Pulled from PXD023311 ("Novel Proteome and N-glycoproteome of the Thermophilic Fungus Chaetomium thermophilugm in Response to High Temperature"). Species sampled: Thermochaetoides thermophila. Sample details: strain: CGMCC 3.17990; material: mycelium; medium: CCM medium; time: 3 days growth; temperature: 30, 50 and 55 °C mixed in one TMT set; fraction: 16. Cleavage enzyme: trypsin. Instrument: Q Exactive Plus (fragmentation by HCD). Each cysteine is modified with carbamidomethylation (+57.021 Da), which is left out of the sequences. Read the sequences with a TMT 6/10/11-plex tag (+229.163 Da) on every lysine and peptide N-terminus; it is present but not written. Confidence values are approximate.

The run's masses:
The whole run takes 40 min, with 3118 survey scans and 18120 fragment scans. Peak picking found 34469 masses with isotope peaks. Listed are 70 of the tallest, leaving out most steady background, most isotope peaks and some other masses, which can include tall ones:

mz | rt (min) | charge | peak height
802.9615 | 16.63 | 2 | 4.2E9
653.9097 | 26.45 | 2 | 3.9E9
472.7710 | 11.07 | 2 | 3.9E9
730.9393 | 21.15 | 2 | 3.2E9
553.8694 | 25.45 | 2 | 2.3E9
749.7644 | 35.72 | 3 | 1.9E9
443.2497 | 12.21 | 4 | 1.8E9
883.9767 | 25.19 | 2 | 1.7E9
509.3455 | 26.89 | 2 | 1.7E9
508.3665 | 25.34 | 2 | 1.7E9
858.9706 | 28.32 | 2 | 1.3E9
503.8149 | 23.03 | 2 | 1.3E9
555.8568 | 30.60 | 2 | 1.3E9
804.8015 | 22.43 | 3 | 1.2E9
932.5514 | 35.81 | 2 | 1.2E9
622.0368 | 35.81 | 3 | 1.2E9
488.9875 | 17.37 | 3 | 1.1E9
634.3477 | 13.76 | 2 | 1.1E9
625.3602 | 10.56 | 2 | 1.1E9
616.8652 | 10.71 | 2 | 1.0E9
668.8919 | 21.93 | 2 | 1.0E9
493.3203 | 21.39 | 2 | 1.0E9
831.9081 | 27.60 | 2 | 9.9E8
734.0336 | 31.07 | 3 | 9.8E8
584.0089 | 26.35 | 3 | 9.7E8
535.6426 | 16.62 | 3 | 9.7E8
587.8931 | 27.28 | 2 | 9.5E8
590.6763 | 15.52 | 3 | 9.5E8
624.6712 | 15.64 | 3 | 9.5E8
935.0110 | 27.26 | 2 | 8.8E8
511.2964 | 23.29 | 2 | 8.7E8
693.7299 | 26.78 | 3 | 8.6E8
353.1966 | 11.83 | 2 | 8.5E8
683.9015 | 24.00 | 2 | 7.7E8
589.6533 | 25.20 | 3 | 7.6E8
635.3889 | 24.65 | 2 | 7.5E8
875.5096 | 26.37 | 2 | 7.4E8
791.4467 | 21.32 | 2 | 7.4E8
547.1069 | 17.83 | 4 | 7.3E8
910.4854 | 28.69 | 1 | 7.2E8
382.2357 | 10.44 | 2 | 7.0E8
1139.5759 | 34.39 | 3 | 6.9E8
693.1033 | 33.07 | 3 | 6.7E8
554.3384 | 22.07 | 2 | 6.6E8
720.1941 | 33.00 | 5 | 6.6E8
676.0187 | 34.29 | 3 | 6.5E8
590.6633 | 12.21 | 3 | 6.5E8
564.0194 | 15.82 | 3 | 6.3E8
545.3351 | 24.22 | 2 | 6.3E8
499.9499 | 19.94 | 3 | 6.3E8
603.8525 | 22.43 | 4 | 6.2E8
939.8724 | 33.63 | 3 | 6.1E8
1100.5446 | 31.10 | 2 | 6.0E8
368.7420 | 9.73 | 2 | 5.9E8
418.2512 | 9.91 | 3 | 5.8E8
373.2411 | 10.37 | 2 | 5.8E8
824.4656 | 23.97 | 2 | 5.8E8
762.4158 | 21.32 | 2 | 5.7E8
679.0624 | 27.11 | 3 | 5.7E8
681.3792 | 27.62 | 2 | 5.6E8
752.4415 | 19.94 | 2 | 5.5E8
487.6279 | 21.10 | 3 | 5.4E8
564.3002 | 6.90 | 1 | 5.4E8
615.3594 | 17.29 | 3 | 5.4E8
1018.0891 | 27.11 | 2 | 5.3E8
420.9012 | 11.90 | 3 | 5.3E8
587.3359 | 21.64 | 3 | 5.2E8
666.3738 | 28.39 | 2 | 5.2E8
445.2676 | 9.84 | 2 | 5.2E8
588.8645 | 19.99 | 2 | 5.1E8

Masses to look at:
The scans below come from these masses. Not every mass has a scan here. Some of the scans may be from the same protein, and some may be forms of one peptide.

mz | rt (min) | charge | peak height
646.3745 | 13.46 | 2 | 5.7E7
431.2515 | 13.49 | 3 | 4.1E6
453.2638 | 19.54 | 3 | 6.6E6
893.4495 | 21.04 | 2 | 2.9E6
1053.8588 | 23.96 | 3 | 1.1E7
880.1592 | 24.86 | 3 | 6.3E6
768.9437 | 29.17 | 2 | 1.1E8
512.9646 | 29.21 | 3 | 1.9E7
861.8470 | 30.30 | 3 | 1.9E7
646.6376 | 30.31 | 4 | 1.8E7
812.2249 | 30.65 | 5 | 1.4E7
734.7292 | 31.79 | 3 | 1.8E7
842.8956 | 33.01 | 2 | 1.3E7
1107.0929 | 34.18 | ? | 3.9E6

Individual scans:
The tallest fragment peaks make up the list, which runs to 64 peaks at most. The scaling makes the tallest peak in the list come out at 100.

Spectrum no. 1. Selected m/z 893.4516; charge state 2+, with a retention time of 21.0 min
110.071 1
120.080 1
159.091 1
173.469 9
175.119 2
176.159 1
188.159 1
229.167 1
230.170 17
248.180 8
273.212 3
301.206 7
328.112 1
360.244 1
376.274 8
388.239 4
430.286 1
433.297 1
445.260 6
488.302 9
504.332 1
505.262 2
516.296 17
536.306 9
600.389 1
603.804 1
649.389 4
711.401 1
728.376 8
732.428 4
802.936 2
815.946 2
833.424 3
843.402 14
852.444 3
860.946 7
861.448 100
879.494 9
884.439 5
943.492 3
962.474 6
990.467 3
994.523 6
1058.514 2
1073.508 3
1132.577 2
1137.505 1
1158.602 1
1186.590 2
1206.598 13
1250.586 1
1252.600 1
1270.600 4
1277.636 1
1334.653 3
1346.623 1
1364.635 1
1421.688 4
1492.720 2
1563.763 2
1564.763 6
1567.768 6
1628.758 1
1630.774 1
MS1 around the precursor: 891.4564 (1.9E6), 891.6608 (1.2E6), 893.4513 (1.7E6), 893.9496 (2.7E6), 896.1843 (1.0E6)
Fragment matches: 861.448 (prec-CH4SO++), 230.170 (tag ion), 516.296 (b4), 843.402 (b7), 1206.598 (y8-CH4SO), 879.494 (y5-CH4SO), 536.306 (y2), 488.302 (a4), 376.274 (y1), 728.376 (b6), 301.206 (b1), 962.474 (a8), 994.523 (y6-CH4SO), 445.260 (b3), 884.439 (prec-H2O++), 1421.688 (y11-CH4SO), 388.239 (b2), 649.389 (y3), 732.428 (y4-CH4SO), 1270.600 (y8), 273.212 (a1), 1073.508 (b9-CH4SO), 943.492 (y5), 1334.653 (y10-CH4SO), 990.467 (b8), 1186.590 (b10-CH4SO), 1058.514 (y6), 1277.636 (y9-CH4SO), 360.244 (a2), 120.080 (imm F), 1137.505 (b9), 1250.586 (b10), 1346.623 (b11-CH4SO), 328.112 (int PDD)
Candidates, best first:
1. ASGAPDDFM(+15.99)ICK, 99%

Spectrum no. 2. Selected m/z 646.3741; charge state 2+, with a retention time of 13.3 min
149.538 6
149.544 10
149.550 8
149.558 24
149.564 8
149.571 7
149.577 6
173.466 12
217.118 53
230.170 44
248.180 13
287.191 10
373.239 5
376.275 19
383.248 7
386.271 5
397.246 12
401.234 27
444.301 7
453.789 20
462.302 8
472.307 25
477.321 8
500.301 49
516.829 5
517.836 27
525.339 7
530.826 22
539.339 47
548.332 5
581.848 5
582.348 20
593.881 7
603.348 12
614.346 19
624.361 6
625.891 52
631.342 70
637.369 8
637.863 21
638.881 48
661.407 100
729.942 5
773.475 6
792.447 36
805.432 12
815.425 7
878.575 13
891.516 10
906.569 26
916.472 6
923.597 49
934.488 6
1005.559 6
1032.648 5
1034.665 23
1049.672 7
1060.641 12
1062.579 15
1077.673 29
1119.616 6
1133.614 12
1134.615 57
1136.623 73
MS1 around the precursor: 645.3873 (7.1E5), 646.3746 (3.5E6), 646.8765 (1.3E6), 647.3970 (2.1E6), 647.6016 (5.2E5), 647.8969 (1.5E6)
Fragment matches: 661.407 (y4), 631.342 (b4), 500.301 (b3), 230.170 (tag ion), 792.447 (y5), 401.234 (b2), 472.307 (a3), 637.863 (prec-NH3++), 376.275 (y1), 603.348 (a4), 891.516 (y6), 287.191 (b1), 477.321 (y2), 637.369 (prec-H2O++), 815.425 (b6), 916.472 (b7), 1005.559 (y7), 373.239 (a2)
Candidates, best first:
1. GNVMPSTK, 99%

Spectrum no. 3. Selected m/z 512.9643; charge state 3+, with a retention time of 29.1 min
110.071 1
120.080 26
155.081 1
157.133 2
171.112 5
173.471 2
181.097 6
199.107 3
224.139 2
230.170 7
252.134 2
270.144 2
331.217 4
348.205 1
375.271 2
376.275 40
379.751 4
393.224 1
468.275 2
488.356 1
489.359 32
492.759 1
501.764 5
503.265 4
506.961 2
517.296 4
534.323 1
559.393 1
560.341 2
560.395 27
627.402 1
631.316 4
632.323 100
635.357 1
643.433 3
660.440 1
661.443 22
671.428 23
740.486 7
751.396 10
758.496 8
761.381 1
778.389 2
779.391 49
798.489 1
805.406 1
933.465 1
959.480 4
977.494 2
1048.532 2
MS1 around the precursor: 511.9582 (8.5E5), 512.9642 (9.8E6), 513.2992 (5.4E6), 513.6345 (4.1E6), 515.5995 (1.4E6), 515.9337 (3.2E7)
Fragment matches: 632.323 (b3), 779.391 (b4), 376.275 (y1), 489.359 (y2), 560.395 (y3), 120.080 (imm F), 661.443 (y4), 751.396 (a4), 758.496 (y5), 740.486 (y5-H2O), 230.170 (tag ion), 181.097 (int PT-H2O), 171.112 (int PT-CO), 331.217 (b1), 959.480 (b6-H2O), 517.296 (b2), 379.751 (y5++), 199.107 (int PT), 643.433 (y4-H2O), 252.134 (int PTA-H2O), 977.494 (b6), 270.144 (int PTA), 1048.532 (b7), 506.961 (prec-H2O+++), 761.381 (b4-H2O)
Candidates, best first:
1. TWDFPTAIK, 99%

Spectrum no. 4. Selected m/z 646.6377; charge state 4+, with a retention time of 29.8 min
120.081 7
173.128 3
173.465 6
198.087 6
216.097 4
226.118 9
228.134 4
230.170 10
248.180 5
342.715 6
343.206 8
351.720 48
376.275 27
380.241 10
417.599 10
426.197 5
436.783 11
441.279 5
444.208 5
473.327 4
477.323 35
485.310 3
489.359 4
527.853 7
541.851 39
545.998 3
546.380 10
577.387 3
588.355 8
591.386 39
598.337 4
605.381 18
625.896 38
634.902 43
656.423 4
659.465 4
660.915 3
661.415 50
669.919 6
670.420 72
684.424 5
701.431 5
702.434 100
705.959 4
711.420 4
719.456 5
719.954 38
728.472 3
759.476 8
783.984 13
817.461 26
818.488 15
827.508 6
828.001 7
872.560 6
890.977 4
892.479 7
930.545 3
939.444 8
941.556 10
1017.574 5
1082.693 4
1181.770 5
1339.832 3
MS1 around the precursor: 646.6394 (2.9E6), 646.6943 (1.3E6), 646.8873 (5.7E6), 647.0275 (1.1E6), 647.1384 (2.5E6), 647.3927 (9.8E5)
Fragment matches: 702.434 (y4), 670.420 (b9++), 661.415 (b9-H2O++), 351.720 (y4++), 634.902 (b8++), 541.851 (b6++), 591.386 (b7++), 719.954 (b10++), 625.896 (b8-H2O++), 477.323 (y2), 376.275 (y1), 817.461 (y5), 605.381 (y3), 818.488 (b12-H2O++), 783.984 (b11++), 436.783 (b4++), 230.170 (tag ion), 380.241 (b3++), 941.556 (b14++), 226.118 (int PQ), 759.476 (b3), 588.355 (y3-NH3), 343.206 (y4-NH3++), 198.087 (int QS-H2O), 342.715 (y4-H2O++), 872.560 (b4), 1017.574 (y7), 444.208 (int QSLD), 1181.770 (b7), 684.424 (y4-H2O), 228.134 (int VQ), 1082.693 (b6), 216.097 (int QS), 1339.832 (b9), 485.310 (b5++), 930.545 (y6)
Candidates, best first:
1. KGDLPIVSAVQSLDPQTK, 99%

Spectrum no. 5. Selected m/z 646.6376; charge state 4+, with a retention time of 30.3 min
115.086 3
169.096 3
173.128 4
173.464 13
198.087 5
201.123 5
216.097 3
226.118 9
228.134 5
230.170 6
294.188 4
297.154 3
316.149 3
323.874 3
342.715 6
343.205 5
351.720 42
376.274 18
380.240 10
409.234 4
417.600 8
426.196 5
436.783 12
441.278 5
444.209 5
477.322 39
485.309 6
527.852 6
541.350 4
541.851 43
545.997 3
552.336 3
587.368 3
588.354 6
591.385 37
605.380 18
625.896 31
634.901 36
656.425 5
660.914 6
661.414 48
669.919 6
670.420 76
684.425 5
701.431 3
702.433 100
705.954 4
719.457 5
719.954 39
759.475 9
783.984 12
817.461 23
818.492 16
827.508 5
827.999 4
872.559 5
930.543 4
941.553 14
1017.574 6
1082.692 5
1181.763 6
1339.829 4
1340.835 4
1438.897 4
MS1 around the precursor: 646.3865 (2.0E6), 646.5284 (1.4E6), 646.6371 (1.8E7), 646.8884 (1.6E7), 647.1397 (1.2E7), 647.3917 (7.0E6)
Same precursor as scan 4. Shared peaks include scan 4's y1, y2, y3, y4, y4++, y5, y6 and y7.
Fragment matches: 702.433 (y4), 670.420 (b9++), 661.414 (b9-H2O++), 541.851 (b6++), 351.720 (y4++), 719.954 (b10++), 477.322 (y2), 591.385 (b7++), 634.901 (b8++), 625.896 (b8-H2O++), 817.461 (y5), 376.274 (y1), 605.380 (y3), 818.492 (b12-H2O++), 941.553 (b14++), 783.984 (b11++), 436.783 (b4++), 380.240 (b3++), 226.118 (int PQ), 759.475 (b3), 342.715 (y4-H2O++), 588.354 (y3-NH3), 1017.574 (y7), 485.309 (b5++), 1181.763 (b7), 230.170 (tag ion), 198.087 (int QS-H2O), 228.134 (int VQ), 343.205 (y4-NH3++), 872.559 (b4), 684.425 (y4-H2O), 1082.692 (b6), 444.209 (int QSLD), 201.123 (int SL), 173.128 (int SL-CO), 930.543 (y6), 409.234 (y5++), 1340.835 (b9 M+1), 294.188 (y3-H2O++), 1438.897 (b10), 1339.829 (b9), 216.097 (int QS), 587.368 (y3-H2O), 316.149 (int SLD)
Candidates, best first:
1. KGDLPIVSAVQSLDPQTK, 99%

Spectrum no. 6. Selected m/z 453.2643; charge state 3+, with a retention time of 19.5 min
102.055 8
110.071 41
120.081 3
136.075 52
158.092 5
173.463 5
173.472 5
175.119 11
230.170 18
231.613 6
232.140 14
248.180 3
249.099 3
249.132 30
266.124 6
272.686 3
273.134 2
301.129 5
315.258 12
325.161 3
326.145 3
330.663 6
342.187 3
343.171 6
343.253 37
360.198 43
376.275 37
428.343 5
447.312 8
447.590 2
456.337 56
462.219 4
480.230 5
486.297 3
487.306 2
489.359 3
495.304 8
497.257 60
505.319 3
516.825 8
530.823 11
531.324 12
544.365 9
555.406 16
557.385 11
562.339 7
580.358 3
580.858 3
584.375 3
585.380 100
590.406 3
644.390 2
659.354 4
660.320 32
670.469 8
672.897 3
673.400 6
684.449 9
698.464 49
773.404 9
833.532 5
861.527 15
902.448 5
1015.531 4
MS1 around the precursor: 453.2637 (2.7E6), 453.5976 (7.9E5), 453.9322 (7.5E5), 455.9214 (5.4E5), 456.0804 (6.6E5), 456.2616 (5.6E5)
Fragment matches: 585.380 (b3), 497.257 (y4), 456.337 (b2), 136.075 (imm Y), 698.464 (b4), 360.198 (y3), 110.071 (imm H), 343.253 (b1), 660.320 (y5), 249.132 (y4++), 230.170 (tag ion), 861.527 (b5), 232.140 (y2), 315.258 (a1), 557.385 (a3), 175.119 (y1), 773.404 (y6), 670.469 (a4), 102.055 (imm E), 343.171 (y3-NH3), 266.124 (int HQ), 330.663 (y5++), 902.448 (y7), 301.129 (int YH), 480.230 (y4-NH3), 158.092 (y1-NH3), 833.532 (a5), 428.343 (a2), 1015.531 (y8), 342.187 (y3-H2O), 273.134 (int YH-CO), 447.590 (prec-NH3+++)
Candidates, best first:
1. IIELYHQGR, 99%

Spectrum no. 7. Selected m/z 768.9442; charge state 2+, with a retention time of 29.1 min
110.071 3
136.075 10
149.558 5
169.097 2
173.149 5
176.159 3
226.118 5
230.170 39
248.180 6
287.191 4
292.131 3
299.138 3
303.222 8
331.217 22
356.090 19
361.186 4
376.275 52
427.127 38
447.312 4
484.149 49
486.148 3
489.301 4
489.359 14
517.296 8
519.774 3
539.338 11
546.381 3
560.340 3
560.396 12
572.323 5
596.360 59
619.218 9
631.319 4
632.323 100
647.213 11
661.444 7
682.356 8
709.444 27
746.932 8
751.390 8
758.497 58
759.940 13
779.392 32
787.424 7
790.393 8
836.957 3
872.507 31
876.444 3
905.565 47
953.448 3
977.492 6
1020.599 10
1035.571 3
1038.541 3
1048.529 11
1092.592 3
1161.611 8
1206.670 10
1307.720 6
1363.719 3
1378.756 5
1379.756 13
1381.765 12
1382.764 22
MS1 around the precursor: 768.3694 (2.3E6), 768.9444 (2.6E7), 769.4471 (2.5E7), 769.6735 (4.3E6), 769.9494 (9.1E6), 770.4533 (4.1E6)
The same neutral mass as scan 3, in a different charge state and at about the same time. Recurring here: that scan's b4, b6, b7, y1, y2, y3, y4 and y5.
Fragment matches: 632.323 (b3), 758.497 (y5), 376.275 (y1), 905.565 (y6), 230.170 (tag ion), 779.392 (b4), 331.217 (b1), 489.359 (y2), 759.940 (prec-H2O++), 560.396 (y3), 1048.529 (b7), 1206.670 (y8), 1020.599 (y7), 1161.611 (b8), 517.296 (b2), 303.222 (a1), 661.444 (y4), 977.492 (b6), 489.301 (a2), 876.444 (b5)
Candidates, best first:
1. TWDFPTAIK, 99%

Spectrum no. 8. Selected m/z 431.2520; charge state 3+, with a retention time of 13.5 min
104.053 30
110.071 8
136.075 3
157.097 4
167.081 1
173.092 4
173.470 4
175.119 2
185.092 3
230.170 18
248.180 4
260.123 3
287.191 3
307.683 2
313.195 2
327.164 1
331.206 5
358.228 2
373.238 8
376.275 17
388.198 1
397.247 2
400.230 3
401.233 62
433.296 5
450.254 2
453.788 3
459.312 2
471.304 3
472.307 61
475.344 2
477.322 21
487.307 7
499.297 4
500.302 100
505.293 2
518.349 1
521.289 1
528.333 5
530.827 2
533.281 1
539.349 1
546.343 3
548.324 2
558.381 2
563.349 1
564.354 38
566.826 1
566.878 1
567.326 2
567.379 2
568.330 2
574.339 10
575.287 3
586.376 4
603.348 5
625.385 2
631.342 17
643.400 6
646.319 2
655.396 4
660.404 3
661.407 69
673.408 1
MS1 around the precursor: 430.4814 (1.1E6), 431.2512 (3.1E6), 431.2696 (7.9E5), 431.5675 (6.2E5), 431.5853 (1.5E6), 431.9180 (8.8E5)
Same neutral mass as scan 2, in a different charge state and at about the same time. Shared peaks include scan 2's b1, b2, b3, b4, y1, y2 and y4.
Fragment matches: 500.302 (b3), 661.407 (y4), 401.233 (b2), 472.307 (a3), 564.354 (y3), 104.053 (imm M), 477.322 (y2), 230.170 (tag ion), 376.275 (y1), 631.342 (b4), 373.238 (a2), 643.400 (y4-H2O), 603.348 (a4), 331.206 (y4++), 157.097 (int PS-CO), 546.343 (y3-H2O), 185.092 (int PS), 287.191 (b1), 459.312 (y2-H2O), 167.081 (int PS-H2O)
Candidates, best first:
1. GNVMPSTK, 99%

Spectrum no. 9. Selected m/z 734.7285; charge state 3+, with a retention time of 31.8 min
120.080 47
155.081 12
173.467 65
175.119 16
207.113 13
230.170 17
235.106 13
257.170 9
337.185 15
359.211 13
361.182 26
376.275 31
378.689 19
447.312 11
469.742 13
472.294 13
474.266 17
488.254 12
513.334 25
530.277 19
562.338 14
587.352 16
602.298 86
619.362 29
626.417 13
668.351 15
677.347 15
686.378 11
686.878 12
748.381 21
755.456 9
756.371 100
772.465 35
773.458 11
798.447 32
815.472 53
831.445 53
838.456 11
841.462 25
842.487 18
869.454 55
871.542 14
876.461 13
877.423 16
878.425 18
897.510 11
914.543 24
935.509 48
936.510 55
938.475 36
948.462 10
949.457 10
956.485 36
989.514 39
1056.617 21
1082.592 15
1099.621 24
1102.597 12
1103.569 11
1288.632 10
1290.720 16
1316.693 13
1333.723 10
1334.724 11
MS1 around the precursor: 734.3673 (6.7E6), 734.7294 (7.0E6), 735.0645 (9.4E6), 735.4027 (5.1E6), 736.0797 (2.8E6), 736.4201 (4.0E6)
Fragment matches: 831.445 (b5), 120.080 (imm F), 376.275 (y1), 619.362 (b3), 513.334 (y2), 842.487 (y5), 230.170 (tag ion), 626.417 (y3), 359.211 (b1), 472.294 (b2), 686.878 (y10++ M+1), 686.378 (y10++), 755.456 (y4), 257.170 (y2++)
Candidates, best first:
1. ELFPDPN(+0.98)GFLSELHK, 90%

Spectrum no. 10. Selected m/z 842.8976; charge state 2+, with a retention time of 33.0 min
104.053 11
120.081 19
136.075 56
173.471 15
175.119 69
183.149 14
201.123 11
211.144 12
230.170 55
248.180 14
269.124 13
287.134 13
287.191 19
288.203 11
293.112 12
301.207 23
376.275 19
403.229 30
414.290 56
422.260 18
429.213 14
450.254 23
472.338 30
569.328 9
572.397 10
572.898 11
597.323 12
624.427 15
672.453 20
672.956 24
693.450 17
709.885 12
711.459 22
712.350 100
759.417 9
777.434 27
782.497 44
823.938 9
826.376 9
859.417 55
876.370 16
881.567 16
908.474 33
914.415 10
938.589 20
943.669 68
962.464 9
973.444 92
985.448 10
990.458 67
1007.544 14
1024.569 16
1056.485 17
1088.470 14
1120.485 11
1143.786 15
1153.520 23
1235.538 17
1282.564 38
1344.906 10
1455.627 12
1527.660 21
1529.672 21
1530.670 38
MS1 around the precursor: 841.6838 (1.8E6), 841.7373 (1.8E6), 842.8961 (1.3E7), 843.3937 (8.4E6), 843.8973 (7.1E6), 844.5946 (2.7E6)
Fragment matches: 712.350 (b4), 973.444 (y7), 175.119 (y1), 990.458 (b6), 136.075 (imm Y), 230.170 (tag ion), 859.417 (b5), 1282.564 (b8), 403.229 (y3), 1153.520 (b7), 450.254 (b2), 287.191 (b1), 120.081 (imm F), 422.260 (a2), 1235.538 (y9), 1088.470 (y8), 287.134 (y2-NH3), 597.323 (b3), 293.112 (int YE), 104.053 (imm M), 826.376 (y6), 962.464 (a6), 569.328 (a3)
Candidates, best first:
1. GYFDFMYEVER, 99%

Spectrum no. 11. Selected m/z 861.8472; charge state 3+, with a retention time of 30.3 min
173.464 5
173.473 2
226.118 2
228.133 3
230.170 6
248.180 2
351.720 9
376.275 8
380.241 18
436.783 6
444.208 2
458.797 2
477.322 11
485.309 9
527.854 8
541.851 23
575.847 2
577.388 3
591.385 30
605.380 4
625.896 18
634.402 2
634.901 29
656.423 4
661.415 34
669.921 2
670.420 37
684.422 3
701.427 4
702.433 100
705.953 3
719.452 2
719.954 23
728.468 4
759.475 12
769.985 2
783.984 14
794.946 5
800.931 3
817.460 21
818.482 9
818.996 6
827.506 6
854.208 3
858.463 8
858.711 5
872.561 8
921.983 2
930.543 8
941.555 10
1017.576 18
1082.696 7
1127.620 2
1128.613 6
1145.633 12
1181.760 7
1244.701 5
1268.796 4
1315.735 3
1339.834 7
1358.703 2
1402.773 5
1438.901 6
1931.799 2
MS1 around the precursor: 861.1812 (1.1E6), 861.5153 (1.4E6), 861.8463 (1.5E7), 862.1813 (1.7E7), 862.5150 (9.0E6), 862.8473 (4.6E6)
The same neutral mass as scan 5, in a different charge state and at about the same time. Recurring here: scan 5's y1, y2, y3, y4, y4++, y5, y6 and y7.
Fragment matches: 702.433 (y4), 670.420 (b9++), 661.415 (b9-H2O++), 591.385 (b7++), 634.901 (b8++), 541.851 (b6++), 719.954 (b10++), 817.460 (y5), 1017.576 (y7), 625.896 (b8-H2O++), 380.241 (b3++), 783.984 (b11++), 1145.633 (y8), 759.475 (b3), 477.322 (y2), 941.555 (b14++), 351.720 (y4++), 485.309 (b5++), 930.543 (y6), 376.275 (y1), 872.561 (b4), 1082.696 (b6), 1181.760 (b7), 1339.834 (b9), 1128.613 (y8-NH3), 230.170 (tag ion), 436.783 (b4++), 827.506 (b12++), 1438.901 (b10), 1402.773 (y11), 1244.701 (y9), 1268.796 (b8), 605.380 (y3), 684.422 (y4-H2O), 228.133 (int VQ), 1315.735 (y10), 1127.620 (y8-H2O), 444.208 (int QSLD), 226.118 (int PQ)
Candidates, best first:
1. KGDLPIVSAVQSLDPQTK, 99%

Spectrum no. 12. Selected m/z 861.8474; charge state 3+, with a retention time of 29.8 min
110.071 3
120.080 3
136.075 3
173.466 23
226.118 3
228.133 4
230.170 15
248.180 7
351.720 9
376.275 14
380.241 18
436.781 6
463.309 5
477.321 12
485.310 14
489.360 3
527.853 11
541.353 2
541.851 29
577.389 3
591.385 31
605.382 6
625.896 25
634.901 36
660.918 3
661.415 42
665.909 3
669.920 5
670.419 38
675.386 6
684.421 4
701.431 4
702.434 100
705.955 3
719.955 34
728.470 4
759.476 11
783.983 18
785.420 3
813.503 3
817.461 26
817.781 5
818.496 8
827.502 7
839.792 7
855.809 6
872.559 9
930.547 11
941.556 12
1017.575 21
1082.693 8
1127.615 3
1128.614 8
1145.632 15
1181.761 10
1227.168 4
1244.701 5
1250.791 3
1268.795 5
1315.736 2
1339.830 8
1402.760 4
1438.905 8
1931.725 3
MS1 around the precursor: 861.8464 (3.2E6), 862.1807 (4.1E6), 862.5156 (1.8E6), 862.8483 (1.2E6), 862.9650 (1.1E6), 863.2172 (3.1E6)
Same precursor as scan 11. The peaks in common include that scan's y4++, y5, y6, y7, y8, y9, y10 and y11.
Fragment matches: 702.434 (y4), 661.415 (b9-H2O++), 670.419 (b9++), 634.901 (b8++), 719.955 (b10++), 591.385 (b7++), 541.851 (b6++), 817.461 (y5), 625.896 (b8-H2O++), 1017.575 (y7), 380.241 (b3++), 783.983 (b11++), 1145.632 (y8), 230.170 (tag ion), 376.275 (y1), 485.310 (b5++), 941.556 (b14++), 477.321 (y2), 759.476 (b3), 930.547 (y6), 1181.761 (b7), 872.559 (b4), 351.720 (y4++), 1128.614 (y8-NH3), 818.496 (b12-H2O++), 1339.830 (b9), 1438.905 (b10), 1082.693 (b6), 827.502 (b12++), 436.781 (b4++), 605.382 (y3), 1244.701 (y9), 1268.795 (b8), 228.133 (int VQ), 1402.760 (y11), 684.421 (y4-H2O), 1250.791 (b8-H2O), 226.118 (int PQ), 1127.615 (y8-H2O), 1315.736 (y10)
Candidates, best first:
1. KGDLPIVSAVQSLDPQTK, 99%

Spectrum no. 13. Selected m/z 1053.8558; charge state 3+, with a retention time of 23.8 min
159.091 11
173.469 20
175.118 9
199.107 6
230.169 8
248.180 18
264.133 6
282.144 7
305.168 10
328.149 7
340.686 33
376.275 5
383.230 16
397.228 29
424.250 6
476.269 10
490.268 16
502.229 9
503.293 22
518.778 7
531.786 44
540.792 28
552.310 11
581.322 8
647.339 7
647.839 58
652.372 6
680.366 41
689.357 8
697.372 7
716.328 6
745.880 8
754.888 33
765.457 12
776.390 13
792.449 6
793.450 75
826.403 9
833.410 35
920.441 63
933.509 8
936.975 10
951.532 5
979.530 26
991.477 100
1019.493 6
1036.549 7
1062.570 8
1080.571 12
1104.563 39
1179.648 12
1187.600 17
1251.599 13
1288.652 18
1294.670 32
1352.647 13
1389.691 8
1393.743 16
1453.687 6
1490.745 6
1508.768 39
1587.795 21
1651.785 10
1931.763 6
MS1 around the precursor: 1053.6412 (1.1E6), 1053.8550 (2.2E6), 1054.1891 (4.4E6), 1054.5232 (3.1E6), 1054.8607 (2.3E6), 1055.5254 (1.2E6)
Fragment matches: 991.477 (y10), 793.450 (b6), 920.441 (y9), 647.839 (b10++), 531.786 (b8-H2O++), 680.366 (b5), 1508.768 (b12), 1104.563 (y11), 833.410 (y8), 340.686 (b5++), 754.888 (b12++), 1294.670 (b10), 397.228 (b6++), 540.792 (b8++), 979.530 (b7), 503.293 (y4), 1587.795 (b13-H2O), 1288.652 (y13-CH4SO), 1187.600 (y12-CH4SO), 1393.743 (b11), 490.268 (b7++), 1352.647 (y13), 1251.599 (y12), 776.390 (y7), 1080.571 (b8), 765.457 (a6), 1179.648 (b9), 159.091 (imm W), 552.310 (b3), 1651.785 (y16), 305.168 (b4++), 175.118 (y1), 502.229 (int WTVD), 826.403 (y16++), 581.322 (b9-H2O++), 689.357 (y6), 1062.570 (b8-H2O), 1389.691 (y14-CH4SO), 230.169 (tag ion), 745.880 (b12-H2O++), 697.372 (b11++), 424.250 (b2), 1490.745 (b12-H2O), 1453.687 (y14), 199.107 (int PT), 652.372 (a5), 1019.493 (b17-H2O++), 951.532 (a7)
Candidates, best first:
1. GHQGAIWTVDVDPTTTM(+15.99)IASGSADNTIR, 99%

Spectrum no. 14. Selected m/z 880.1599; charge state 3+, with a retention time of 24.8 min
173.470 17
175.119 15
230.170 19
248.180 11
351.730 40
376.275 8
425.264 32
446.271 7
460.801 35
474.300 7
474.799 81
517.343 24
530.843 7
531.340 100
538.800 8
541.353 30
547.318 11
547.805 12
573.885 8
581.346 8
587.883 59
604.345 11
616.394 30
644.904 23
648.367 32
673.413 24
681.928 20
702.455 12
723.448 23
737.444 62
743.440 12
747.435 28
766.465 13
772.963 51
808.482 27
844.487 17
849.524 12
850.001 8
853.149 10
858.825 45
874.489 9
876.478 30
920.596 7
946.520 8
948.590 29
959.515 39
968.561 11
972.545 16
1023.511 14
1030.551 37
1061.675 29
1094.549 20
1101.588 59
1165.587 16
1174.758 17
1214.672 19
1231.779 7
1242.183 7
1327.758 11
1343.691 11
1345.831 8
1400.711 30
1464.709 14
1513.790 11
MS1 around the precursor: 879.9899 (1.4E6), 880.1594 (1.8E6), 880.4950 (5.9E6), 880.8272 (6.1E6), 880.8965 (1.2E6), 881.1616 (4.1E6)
Fragment matches: 531.340 (b5++), 474.799 (b4++), 737.444 (b10++), 587.883 (b6++), 1101.588 (y11-CH4SO), 772.963 (b11++), 858.825 (prec-CH4SO+++), 351.730 (b2++), 959.515 (y9-CH4SO), 1030.551 (y10-CH4SO), 425.264 (b3++), 648.367 (y6), 1400.711 (y15-CH4SO), 876.478 (y8), 616.394 (b7++), 948.590 (b4), 1061.675 (b5), 747.435 (y7), 808.482 (b12++), 673.413 (b9++), 644.904 (b8++), 1094.549 (y10), 230.170 (tag ion), 1174.758 (b6), 1165.587 (y11), 175.119 (y1), 1464.709 (y15), 1023.511 (y9), 702.455 (b2), 849.524 (b3), 1513.790 (y16-CH4SO), 547.318 (y5), 1343.691 (y14-CH4SO), 874.489 (prec-NH3+++), 1345.831 (b9), 946.520 (b14++), 1231.779 (b7), 920.596 (a4), 446.271 (y4)
Candidates, best first:
1. KDFVILGGGQAAM(+15.99)EVTTTAVR, 99%

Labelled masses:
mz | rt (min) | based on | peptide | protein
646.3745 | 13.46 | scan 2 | GNVMPSTK | Uncharacterized protein (G0S8H3)
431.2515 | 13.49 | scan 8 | GNVMPSTK | Uncharacterized protein (G0S8H3)
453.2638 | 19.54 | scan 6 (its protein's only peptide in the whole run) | IIELYHQGR | Putative dihydrodipicolinate protein (G0SA18) (rests on one peptide)
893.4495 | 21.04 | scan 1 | ASGAPDDFM(+15.99)ICK | Uncharacterized protein (G0S8H3)
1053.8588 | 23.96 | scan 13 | GHQGAIWTVDVDPTTTM(+15.99)IASGSADNTIR | TIF34
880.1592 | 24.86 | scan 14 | KDFVILGGGQAAM(+15.99)EVTTTAVR | TIF34
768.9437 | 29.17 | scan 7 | TWDFPTAIK | TIF34
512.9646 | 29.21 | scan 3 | TWDFPTAIK | TIF34
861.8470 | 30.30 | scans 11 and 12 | KGDLPIVSAVQSLDPQTK | Uncharacterized protein (G0S8H3)
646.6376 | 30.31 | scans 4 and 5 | KGDLPIVSAVQSLDPQTK | Uncharacterized protein (G0S8H3)
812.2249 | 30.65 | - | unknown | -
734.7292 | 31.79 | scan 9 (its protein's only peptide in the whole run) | ELFPDPN(+0.98)GFLSELHK | alpha-glucosidase (G0S4V9) (rests on one peptide)
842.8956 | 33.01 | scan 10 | GYFDFMYEVER | TIF34
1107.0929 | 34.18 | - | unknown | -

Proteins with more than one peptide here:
- Scans 1, 2, 4, 5, 8, 11 and 12: 3 peptides of Uncharacterized protein (CTHT_0029880, G0S8H3, Chaetomium thermophilum). These scans cover residues 423-430, 470-481 and 557-574 of its 757 residues.
- Scans 3, 7, 10, 13 and 14: 4 peptides of Eukaryotic translation initiation factor 3 subunit I (TIF34, G0S9H3, Chaetomium thermophilum). These scans cover residues 50-77, 89-97, 244-264 and 320-330 of its 354 residues.